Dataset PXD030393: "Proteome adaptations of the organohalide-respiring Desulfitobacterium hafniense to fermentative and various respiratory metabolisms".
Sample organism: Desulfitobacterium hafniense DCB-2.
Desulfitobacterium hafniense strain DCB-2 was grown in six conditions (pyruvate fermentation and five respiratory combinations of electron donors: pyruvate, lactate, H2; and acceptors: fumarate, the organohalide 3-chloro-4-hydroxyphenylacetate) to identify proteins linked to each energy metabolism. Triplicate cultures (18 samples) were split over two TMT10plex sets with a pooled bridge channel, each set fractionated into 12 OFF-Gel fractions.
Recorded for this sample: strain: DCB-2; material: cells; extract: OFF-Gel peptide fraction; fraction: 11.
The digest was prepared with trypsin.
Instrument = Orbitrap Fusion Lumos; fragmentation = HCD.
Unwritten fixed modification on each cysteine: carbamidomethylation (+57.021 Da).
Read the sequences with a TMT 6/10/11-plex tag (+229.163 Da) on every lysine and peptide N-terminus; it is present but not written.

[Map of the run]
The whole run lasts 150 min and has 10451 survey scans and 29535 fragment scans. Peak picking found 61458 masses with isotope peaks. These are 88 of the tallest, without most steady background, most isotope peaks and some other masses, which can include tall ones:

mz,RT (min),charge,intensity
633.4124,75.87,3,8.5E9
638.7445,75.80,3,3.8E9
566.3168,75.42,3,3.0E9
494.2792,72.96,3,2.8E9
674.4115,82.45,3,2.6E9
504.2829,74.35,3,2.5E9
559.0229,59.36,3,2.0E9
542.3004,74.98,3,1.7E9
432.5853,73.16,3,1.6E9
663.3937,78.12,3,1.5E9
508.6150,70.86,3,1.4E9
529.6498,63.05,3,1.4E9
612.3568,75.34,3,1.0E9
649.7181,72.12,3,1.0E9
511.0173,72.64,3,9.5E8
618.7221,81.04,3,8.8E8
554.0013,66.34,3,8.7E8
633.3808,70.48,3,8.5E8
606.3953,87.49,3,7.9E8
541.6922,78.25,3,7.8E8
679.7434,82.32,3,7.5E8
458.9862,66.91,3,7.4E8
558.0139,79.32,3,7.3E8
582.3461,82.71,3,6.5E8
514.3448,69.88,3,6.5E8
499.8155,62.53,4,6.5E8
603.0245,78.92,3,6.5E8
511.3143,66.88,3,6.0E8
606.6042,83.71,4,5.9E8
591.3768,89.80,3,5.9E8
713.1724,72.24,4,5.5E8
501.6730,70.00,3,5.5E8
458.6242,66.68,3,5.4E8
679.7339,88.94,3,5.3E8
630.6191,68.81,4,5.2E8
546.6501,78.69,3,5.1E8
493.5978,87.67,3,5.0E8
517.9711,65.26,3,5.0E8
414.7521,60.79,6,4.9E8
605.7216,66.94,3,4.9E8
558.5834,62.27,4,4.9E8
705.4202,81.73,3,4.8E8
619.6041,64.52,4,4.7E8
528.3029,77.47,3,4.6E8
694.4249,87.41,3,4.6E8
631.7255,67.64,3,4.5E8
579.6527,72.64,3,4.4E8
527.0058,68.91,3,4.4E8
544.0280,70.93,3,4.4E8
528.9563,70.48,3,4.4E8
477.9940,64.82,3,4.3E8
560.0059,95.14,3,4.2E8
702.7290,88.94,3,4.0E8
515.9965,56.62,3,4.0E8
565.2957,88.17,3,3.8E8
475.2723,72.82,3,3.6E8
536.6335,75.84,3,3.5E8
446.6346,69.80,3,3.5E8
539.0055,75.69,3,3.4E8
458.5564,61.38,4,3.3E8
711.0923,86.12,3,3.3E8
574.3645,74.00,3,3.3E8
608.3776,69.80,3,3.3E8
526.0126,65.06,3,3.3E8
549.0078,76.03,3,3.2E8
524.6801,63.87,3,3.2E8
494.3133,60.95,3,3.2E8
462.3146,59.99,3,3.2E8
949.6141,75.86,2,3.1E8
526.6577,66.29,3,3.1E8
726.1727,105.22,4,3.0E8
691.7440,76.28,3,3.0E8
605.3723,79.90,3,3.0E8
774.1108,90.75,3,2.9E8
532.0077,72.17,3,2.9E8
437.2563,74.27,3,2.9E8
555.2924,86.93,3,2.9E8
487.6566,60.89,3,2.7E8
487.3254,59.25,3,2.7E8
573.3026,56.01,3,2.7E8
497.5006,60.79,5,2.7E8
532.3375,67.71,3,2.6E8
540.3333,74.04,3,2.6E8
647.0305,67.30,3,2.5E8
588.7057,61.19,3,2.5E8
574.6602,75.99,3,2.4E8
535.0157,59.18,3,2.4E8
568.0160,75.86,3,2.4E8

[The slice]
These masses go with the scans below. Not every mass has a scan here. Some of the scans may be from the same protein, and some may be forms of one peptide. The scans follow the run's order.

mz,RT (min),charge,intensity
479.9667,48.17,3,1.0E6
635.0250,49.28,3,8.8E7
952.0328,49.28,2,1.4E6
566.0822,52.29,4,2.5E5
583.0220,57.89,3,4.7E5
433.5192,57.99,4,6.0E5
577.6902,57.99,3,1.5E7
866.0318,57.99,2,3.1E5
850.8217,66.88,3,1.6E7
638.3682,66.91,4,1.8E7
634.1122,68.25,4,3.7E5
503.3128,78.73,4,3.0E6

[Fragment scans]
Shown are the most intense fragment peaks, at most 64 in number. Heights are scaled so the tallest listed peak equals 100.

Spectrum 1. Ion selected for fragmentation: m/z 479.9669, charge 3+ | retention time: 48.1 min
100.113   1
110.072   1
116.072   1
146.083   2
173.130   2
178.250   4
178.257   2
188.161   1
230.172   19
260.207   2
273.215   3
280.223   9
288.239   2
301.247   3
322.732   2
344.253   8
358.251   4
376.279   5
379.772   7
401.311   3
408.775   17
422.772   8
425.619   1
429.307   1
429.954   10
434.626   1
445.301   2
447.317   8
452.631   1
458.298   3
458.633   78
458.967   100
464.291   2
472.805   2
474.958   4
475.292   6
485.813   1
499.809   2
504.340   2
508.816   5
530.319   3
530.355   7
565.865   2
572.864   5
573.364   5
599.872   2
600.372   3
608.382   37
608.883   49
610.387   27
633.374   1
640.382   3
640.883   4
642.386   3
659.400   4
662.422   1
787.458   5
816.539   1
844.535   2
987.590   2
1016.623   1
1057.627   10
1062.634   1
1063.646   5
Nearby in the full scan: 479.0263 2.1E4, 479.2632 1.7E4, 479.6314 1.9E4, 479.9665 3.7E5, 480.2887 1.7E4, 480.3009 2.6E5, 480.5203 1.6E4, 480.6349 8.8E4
Likeliest peptide: KGAEM[+15.9949]AK
Reliability: 75%
Assignments: 458.967 (precursor-CH4SO+++ iso1), 458.633 (precursor-CH4SO+++), 230.172 (intact tag), 447.317 (y2), 422.772 (b4++), 530.355 (y3-CH4SO), 787.458 (y6-CH4SO), 376.279 (y1), 358.251 (b3++), 659.400 (y4-CH4SO), 844.535 (b4), 322.732 (b2++), 429.307 (y2-H2O), 816.539 (a4)

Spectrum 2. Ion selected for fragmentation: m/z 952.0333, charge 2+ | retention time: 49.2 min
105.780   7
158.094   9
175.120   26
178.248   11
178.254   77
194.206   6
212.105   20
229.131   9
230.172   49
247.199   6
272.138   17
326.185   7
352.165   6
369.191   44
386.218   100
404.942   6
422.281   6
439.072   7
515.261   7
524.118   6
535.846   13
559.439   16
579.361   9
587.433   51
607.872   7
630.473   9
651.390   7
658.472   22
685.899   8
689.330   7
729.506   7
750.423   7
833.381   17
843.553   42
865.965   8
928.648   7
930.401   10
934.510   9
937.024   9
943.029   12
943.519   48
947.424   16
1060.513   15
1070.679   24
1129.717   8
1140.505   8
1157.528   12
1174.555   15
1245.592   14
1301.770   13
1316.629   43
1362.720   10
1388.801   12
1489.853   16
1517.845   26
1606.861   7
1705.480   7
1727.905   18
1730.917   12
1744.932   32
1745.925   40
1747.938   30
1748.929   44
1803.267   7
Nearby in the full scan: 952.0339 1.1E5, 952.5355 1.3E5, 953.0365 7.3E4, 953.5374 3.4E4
Likeliest peptide: KAANINSGSSEPNR
Reliability: 99%
From: Large ribosomal subunit protein uL11 (rplK, B8G1V0)
Assignments: 386.218 (y3), 587.433 (b1), 230.172 (intact tag), 943.519 (precursor-NH3++), 369.191 (y3-NH3), 1316.629 (y13), 843.553 (b4), 1517.845 (b11), 175.120 (y1), 1070.679 (b6), 658.472 (b2), 212.105 (int(PN)), 272.138 (y2-NH3), 833.381 (y8), 947.424 (y9), 1489.853 (a11), 559.439 (a1), 1174.555 (y11), 1060.513 (y10), 1245.592 (y12), 1301.770 (b9), 943.029 (precursor-H2O++), 1388.801 (b10), 1157.528 (y11-NH3), 930.401 (y9-NH3), 579.361 (b7++), 158.094 (y1-NH3), 630.473 (a2), 685.899 (b10-H2O++), 607.872 (b8++), 689.330 (y6), 750.423 (b11-H2O++), 515.261 (y4), 729.506 (b3), 651.390 (b9++)

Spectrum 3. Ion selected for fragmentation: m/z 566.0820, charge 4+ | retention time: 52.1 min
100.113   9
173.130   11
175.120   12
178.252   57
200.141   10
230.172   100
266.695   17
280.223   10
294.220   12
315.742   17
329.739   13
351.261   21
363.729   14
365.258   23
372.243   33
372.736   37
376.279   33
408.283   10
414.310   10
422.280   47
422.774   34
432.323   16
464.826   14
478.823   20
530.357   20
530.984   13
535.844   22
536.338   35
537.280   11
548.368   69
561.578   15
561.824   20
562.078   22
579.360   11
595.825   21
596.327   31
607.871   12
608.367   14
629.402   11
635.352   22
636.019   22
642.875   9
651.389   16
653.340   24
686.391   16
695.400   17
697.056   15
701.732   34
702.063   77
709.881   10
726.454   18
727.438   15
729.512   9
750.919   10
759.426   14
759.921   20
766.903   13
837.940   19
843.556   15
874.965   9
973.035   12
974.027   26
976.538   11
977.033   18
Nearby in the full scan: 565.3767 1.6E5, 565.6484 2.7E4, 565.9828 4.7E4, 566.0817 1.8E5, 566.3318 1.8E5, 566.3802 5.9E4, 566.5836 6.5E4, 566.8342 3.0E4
Likeliest peptide: KAANINSGSSEPN[+0.9840]RK
Reliability: 50%
Other possibilities: KAANIN[+0.9840]SGSSEPNRK - 20%
The site of the modification is ambiguous.
From: Large ribosomal subunit protein uL11 (rplK, B8G1V0), if the peptide is right
Assignments, taking the likeliest candidate: 230.172 (intact tag), 422.280 (b4++), 372.736 (y4++), 376.279 (y1), 653.340 (y10++), 365.258 (b3++), 535.844 (b6++), 562.078 (precursor-NH3++++ iso1), 478.823 (b5++), 561.824 (precursor-NH3++++), 759.921 (b11++ iso1), 837.940 (y14++), 726.454 (y4-H2O), 266.695 (y2++), 686.391 (b10-NH3++), 651.389 (b9++), 843.556 (b4), 561.578 (precursor-H2O++++), 727.438 (y4-NH3), 759.426 (b11++), 766.903 (y12++), 329.739 (b2++), 294.220 (b1++), 607.871 (b8++), 579.360 (b7++), 629.402 (y3-H2O), 750.919 (b11-NH3++), 709.881 (y11++), 642.875 (b9-NH3++), 729.512 (b3)

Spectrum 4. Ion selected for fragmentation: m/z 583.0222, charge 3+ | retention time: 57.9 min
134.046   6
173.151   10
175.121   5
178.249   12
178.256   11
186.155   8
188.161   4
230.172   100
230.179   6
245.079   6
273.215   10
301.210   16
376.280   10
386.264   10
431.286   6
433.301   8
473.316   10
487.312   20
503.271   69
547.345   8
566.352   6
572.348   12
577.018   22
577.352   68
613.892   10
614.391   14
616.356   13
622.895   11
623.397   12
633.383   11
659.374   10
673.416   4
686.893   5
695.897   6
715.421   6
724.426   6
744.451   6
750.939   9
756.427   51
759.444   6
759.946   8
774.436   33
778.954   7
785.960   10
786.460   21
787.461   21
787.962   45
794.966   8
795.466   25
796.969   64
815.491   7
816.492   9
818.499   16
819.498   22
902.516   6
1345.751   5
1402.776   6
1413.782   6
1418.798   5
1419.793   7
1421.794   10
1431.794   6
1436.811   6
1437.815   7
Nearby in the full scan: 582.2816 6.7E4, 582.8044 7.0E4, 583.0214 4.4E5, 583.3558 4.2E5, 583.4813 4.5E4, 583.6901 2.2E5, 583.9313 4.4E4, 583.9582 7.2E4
Likeliest peptide: ASDIKP[+15.9949]NNGK
Reliability: 70%
From: Radical SAM domain protein (Dhaf_3141, B8G0A3), if the peptide is right
Assignments: 230.172 (intact tag), 503.271 (b3), 774.436 (y5), 577.018 (precursor-H2O+++), 487.312 (b5++), 301.210 (b1), 616.356 (b4), 623.397 (y7++ iso1), 622.895 (y7++), 376.280 (y1), 273.215 (a1), 433.301 (y2), 547.345 (y3), 566.352 (y6++), 673.416 (int(SDIK))

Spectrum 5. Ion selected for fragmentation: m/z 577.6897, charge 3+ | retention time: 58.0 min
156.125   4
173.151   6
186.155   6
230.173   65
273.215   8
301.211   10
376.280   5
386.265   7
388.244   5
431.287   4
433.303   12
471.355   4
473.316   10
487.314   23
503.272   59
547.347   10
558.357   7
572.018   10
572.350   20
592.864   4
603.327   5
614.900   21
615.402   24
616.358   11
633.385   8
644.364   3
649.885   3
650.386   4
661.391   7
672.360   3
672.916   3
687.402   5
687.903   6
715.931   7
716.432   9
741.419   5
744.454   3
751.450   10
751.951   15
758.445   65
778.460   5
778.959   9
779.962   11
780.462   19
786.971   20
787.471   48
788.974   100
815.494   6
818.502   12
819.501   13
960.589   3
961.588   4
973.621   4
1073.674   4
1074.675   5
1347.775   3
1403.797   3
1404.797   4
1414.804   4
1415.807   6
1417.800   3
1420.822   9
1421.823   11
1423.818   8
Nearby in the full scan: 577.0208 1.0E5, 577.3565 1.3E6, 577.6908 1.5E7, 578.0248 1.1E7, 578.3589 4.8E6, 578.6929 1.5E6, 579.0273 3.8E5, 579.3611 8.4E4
Likeliest peptide: ASDIKPNNGK
Reliability: 99%
From: Radical SAM domain protein (Dhaf_3141, B8G0A3)
Assignments: 230.173 (intact tag), 758.445 (y5), 503.272 (b3), 615.402 (y7++ iso1), 487.314 (b5++), 614.900 (y7++), 572.350 (precursor-NH3+++ iso1), 433.303 (y2), 616.358 (b4), 301.211 (b1), 572.018 (precursor-NH3+++), 547.347 (y3), 716.432 (y9++ iso1), 273.215 (a1), 661.391 (y4), 558.357 (y6++), 715.931 (y9++), 388.244 (b2), 376.280 (y1), 741.419 (y5-NH3), 592.864 (b7++), 650.386 (b8++ iso1), 973.621 (b5), 649.885 (b8++), 644.364 (y4-NH3)

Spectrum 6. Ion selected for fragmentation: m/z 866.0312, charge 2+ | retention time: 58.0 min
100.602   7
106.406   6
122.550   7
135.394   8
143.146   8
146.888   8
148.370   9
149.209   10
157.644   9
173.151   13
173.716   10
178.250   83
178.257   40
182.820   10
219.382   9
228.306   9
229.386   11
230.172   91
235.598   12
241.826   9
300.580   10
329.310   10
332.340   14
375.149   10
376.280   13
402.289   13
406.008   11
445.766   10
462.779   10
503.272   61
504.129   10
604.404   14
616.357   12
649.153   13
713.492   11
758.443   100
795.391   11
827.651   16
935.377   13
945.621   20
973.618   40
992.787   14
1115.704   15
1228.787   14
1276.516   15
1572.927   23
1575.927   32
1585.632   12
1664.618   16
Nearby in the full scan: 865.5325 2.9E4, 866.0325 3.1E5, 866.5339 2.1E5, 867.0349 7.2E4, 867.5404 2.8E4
Same neutral mass as scan 5, at another charge and at about the same time. Recurring here: that scan's b3, b4, b5, y1 and y5.
Likeliest peptide: ASDIKPNNGK
Reliability: 90%
From: Radical SAM domain protein (Dhaf_3141, B8G0A3)
Assignments: 758.443 (y5), 230.172 (intact tag), 503.272 (b3), 973.618 (b5), 945.621 (a5), 1115.704 (y6), 1228.787 (y7), 376.280 (y1), 616.357 (b4)

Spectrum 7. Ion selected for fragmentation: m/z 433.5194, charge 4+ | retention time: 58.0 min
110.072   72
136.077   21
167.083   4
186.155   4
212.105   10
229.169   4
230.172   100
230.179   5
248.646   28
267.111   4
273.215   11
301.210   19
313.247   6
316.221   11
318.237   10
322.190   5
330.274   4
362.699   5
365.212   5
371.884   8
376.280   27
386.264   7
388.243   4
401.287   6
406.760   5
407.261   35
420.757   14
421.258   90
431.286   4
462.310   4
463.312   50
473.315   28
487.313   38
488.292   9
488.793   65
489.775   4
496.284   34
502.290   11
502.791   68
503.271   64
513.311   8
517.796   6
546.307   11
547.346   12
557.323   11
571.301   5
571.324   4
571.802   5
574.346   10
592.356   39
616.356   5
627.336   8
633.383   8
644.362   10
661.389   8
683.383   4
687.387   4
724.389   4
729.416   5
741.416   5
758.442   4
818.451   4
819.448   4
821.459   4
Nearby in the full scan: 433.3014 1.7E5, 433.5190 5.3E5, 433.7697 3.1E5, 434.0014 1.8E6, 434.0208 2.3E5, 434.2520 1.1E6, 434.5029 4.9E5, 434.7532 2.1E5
Same neutral mass as scan 6, in a different charge state and at about the same time. Shared peaks include scan 6's b3, b4, y1 and y5.
Likeliest peptide: ASDIKPNNGK
Reliability: 99%
From: Radical SAM domain protein (Dhaf_3141, B8G0A3)
Assignments: 230.172 (intact tag), 503.271 (b3), 487.313 (b5++), 376.280 (y1), 301.210 (b1), 547.346 (y3), 273.215 (a1), 644.362 (y4-NH3), 661.389 (y4), 741.416 (y5-NH3), 616.356 (b4), 388.243 (b2), 758.442 (y5)

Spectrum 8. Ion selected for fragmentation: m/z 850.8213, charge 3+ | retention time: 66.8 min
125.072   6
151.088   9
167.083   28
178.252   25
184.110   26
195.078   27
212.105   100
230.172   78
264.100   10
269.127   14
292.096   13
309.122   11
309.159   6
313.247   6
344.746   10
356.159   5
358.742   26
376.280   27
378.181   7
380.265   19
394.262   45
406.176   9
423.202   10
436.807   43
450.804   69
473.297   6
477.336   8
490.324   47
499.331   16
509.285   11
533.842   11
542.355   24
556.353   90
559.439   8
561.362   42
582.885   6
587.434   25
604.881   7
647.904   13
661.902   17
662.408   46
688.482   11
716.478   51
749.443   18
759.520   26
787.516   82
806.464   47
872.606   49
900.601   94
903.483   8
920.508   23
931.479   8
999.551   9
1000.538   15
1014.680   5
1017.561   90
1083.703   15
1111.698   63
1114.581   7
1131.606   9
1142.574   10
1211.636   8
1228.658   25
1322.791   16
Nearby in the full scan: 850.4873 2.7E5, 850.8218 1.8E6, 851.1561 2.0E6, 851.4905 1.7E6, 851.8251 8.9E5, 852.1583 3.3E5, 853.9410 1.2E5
Likeliest peptide: KEALPNPNPNPNGSTANK
Reliability: 99%
From: Polyribonucleotide nucleotidyltransferase (pnp, B8FR00)
Assignments: 212.105 (int(PN)), 900.601 (b4), 1017.561 (y8), 556.353 (b6++), 787.516 (b3), 230.172 (intact tag), 450.804 (b4++), 1111.698 (b6), 716.478 (b2), 872.606 (a4), 490.324 (y2), 806.464 (y6), 662.408 (y4), 394.262 (b3++), 561.362 (y3), 376.280 (y1), 184.110 (int(PN-CO)), 358.742 (b2++), 759.520 (a3), 587.434 (b1), 1228.658 (y10), 920.508 (y7), 749.443 (y5), 661.902 (b8++), 1322.791 (b8), 499.331 (b5++), 1083.703 (a6), 1000.538 (y8-NH3), 269.127 (int(PNG)), 509.285 (y8++), 688.482 (a2), 423.202 (int(PNPN)), 999.551 (y8-H2O), 1131.606 (y9), 903.483 (y7-NH3), 559.439 (a1), 1211.636 (y10-NH3), 604.881 (b7++), 1114.581 (y9-NH3), 309.159 (int(PNP)), 473.297 (y2-NH3), 356.159 (int(PNGS))

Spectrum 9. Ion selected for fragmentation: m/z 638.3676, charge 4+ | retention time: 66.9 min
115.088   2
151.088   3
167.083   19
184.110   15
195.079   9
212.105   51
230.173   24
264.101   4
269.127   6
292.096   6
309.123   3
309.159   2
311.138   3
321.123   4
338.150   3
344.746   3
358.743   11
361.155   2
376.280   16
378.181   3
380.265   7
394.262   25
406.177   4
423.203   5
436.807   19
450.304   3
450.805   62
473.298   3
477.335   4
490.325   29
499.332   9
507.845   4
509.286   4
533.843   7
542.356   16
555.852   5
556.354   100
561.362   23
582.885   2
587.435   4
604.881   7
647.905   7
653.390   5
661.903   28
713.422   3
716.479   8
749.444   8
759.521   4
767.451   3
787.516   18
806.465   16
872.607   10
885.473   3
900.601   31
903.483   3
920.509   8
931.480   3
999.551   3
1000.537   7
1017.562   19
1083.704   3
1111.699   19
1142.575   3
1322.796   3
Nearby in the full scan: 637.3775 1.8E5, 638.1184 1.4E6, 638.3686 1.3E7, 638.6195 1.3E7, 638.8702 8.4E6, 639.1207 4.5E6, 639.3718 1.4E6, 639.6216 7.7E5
Same neutral mass as scan 8, in a different charge state and at about the same time. The peaks in common include scan 8's y1, y2, y3, y5, y6, y7, y8 and y8++.
Likeliest peptide: KEALPNPNPNPNGSTANK
Reliability: 99%
From: Polyribonucleotide nucleotidyltransferase (pnp, B8FR00)
Assignments: 556.354 (b6++), 450.805 (b4++), 212.105 (int(PN)), 900.601 (b4), 490.325 (y2), 661.903 (b8++), 394.262 (b3++), 230.173 (intact tag), 561.362 (y3), 1017.562 (y8), 1111.699 (b6), 787.516 (b3), 376.280 (y1), 806.465 (y6), 184.110 (int(PN-CO)), 358.743 (b2++), 872.607 (a4), 499.332 (b5++), 716.479 (b2), 920.509 (y7), 749.444 (y5), 1000.537 (y8-NH3), 604.881 (b7++), 269.127 (int(PNG)), 423.203 (int(PNPN)), 653.390 (b8-NH3++), 509.286 (y8++), 587.435 (b1), 759.521 (a3), 473.298 (y2-NH3), 903.483 (y7-NH3), 999.551 (y8-H2O), 1083.704 (a6), 1322.796 (b8), 767.451 (b10++), 309.159 (int(PNP))

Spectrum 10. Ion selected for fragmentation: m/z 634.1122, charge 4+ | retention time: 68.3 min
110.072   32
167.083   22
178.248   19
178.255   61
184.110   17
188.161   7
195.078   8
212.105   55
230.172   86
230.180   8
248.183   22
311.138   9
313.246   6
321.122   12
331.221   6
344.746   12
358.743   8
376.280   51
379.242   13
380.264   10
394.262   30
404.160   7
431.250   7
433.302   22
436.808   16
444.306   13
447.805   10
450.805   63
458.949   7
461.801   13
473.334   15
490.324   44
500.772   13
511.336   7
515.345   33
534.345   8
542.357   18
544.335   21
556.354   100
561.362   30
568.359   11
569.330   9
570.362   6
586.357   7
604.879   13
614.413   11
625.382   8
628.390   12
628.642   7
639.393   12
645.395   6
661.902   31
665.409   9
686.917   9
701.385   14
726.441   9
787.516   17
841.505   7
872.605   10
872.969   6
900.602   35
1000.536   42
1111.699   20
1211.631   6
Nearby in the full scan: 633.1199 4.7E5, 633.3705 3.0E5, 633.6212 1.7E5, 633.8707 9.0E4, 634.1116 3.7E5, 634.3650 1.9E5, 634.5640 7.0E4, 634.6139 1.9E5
Relative to scan 9, this peptide measures about 17.02 Da lighter. The peaks in common include scan 9's b4++, b6, b6++, b7++, b8++, y1, y2 and y3. Shifted by that mass, divided by the ion's charge: that scan's y8 to 1000.536, y8++ to 500.772.
Likeliest peptide: KEALPNPNPNPN[-17.0265]GSTANK
Reliability: 65%
From: Polyribonucleotide nucleotidyltransferase (pnp, B8FR00), if the peptide is right
Assignments: 556.354 (b6++), 230.172 (intact tag), 450.805 (b4++), 212.105 (int(PN)), 376.280 (y1), 490.324 (y2), 1000.536 (y8), 900.602 (b4), 661.902 (b8++), 394.262 (b3++), 561.362 (y3), 167.083 (int(PN[-17.0265]-CO)), 544.335 (y3-NH3), 1111.699 (b6), 787.516 (b3), 184.110 (int(PN-CO)), 604.879 (b7++), 500.772 (y8++), 872.605 (a4), 195.078 (int(PN[-17.0265])), 358.743 (b2++), 1211.631 (y10)

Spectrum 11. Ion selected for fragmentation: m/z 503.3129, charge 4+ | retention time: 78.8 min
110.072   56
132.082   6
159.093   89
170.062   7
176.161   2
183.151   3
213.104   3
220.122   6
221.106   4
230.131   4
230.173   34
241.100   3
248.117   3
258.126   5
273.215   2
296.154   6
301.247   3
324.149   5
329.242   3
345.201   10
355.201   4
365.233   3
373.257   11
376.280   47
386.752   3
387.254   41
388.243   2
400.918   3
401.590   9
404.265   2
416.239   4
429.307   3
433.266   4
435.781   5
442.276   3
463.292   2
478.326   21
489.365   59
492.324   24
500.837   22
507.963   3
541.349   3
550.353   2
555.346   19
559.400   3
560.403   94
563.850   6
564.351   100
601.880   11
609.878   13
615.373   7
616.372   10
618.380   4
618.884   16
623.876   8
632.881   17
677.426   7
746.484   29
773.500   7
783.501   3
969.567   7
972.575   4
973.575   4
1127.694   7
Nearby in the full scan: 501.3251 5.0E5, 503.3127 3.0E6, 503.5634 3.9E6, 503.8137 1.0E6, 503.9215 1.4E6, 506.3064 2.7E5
Likeliest peptide: no peptide assigned

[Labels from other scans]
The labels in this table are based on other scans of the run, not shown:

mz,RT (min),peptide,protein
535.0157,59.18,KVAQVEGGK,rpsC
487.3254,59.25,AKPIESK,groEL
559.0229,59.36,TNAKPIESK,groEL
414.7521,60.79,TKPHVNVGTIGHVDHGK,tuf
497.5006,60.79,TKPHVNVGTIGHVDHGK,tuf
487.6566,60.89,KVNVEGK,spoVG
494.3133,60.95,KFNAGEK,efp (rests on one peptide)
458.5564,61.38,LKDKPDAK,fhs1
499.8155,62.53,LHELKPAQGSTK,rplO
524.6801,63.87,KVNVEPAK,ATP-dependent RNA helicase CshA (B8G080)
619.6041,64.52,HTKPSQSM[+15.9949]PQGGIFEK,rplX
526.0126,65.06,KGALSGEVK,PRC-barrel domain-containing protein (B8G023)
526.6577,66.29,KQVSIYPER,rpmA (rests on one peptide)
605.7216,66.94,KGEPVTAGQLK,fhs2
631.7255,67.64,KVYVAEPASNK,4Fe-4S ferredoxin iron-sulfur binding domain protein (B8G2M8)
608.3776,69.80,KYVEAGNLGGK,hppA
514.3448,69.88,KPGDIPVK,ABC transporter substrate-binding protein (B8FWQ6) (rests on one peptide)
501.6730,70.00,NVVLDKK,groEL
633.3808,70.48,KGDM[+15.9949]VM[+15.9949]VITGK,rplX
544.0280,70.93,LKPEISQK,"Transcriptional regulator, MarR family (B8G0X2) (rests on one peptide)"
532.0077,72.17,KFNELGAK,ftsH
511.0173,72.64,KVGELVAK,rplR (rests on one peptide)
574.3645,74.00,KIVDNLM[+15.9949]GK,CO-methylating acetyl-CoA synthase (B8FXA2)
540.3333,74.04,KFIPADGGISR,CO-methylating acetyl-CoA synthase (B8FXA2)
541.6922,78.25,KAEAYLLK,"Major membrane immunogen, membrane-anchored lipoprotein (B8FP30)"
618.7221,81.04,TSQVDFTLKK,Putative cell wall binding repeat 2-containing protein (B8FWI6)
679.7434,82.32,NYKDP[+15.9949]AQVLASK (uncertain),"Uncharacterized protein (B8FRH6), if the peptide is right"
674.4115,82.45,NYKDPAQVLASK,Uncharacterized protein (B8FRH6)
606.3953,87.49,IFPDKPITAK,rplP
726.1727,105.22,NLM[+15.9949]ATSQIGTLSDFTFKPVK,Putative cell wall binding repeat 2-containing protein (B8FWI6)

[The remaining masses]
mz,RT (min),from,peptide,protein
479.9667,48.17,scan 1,KGAEM[+15.9949]AK (uncertain),-
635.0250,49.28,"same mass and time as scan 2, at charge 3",KAANINSGSSEPNR,rplK
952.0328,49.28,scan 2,KAANINSGSSEPNR,rplK
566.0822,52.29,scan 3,KAANINSGSSEPN[+0.9840]RK (only a guess),"rplK, if the peptide is right"
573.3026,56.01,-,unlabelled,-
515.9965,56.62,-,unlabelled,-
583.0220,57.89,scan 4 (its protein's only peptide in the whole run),ASDIKP[+15.9949]NNGK (uncertain),"Radical SAM domain protein (B8G0A3), if the peptide is right (rests on one peptide)"
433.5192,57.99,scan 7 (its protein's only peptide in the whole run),ASDIKPNNGK,Radical SAM domain protein (B8G0A3) (rests on one peptide)
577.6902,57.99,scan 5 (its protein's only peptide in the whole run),ASDIKPNNGK,Radical SAM domain protein (B8G0A3) (rests on one peptide)
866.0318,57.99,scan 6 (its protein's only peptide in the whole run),ASDIKPNNGK,Radical SAM domain protein (B8G0A3) (rests on one peptide)
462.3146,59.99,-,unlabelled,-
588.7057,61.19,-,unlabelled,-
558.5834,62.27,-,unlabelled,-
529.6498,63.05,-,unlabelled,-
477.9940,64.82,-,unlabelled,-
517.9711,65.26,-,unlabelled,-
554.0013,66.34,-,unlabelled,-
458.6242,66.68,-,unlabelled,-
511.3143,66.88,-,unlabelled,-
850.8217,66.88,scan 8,KEALPNPNPNPNGSTANK,pnp
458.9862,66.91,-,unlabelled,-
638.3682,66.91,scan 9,KEALPNPNPNPNGSTANK,pnp
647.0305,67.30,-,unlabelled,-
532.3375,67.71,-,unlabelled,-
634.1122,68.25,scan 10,KEALPNPNPNPN[-17.0265]GSTANK (uncertain),"pnp, if the peptide is right"
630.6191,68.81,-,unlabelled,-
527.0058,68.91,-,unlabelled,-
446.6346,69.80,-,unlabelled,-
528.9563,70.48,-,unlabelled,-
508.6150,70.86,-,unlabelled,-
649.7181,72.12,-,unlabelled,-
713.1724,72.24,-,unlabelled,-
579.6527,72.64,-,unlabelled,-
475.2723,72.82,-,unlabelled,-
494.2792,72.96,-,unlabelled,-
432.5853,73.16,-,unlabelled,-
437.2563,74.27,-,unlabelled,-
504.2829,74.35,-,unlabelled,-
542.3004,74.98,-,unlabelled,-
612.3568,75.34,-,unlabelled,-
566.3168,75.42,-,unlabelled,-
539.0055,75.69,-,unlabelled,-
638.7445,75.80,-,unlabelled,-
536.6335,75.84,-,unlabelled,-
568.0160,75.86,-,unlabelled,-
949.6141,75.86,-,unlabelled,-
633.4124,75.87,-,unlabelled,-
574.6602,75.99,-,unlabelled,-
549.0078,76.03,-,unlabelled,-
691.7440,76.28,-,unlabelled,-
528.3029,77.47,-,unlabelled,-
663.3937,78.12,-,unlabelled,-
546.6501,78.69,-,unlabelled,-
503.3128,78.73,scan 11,unlabelled,-
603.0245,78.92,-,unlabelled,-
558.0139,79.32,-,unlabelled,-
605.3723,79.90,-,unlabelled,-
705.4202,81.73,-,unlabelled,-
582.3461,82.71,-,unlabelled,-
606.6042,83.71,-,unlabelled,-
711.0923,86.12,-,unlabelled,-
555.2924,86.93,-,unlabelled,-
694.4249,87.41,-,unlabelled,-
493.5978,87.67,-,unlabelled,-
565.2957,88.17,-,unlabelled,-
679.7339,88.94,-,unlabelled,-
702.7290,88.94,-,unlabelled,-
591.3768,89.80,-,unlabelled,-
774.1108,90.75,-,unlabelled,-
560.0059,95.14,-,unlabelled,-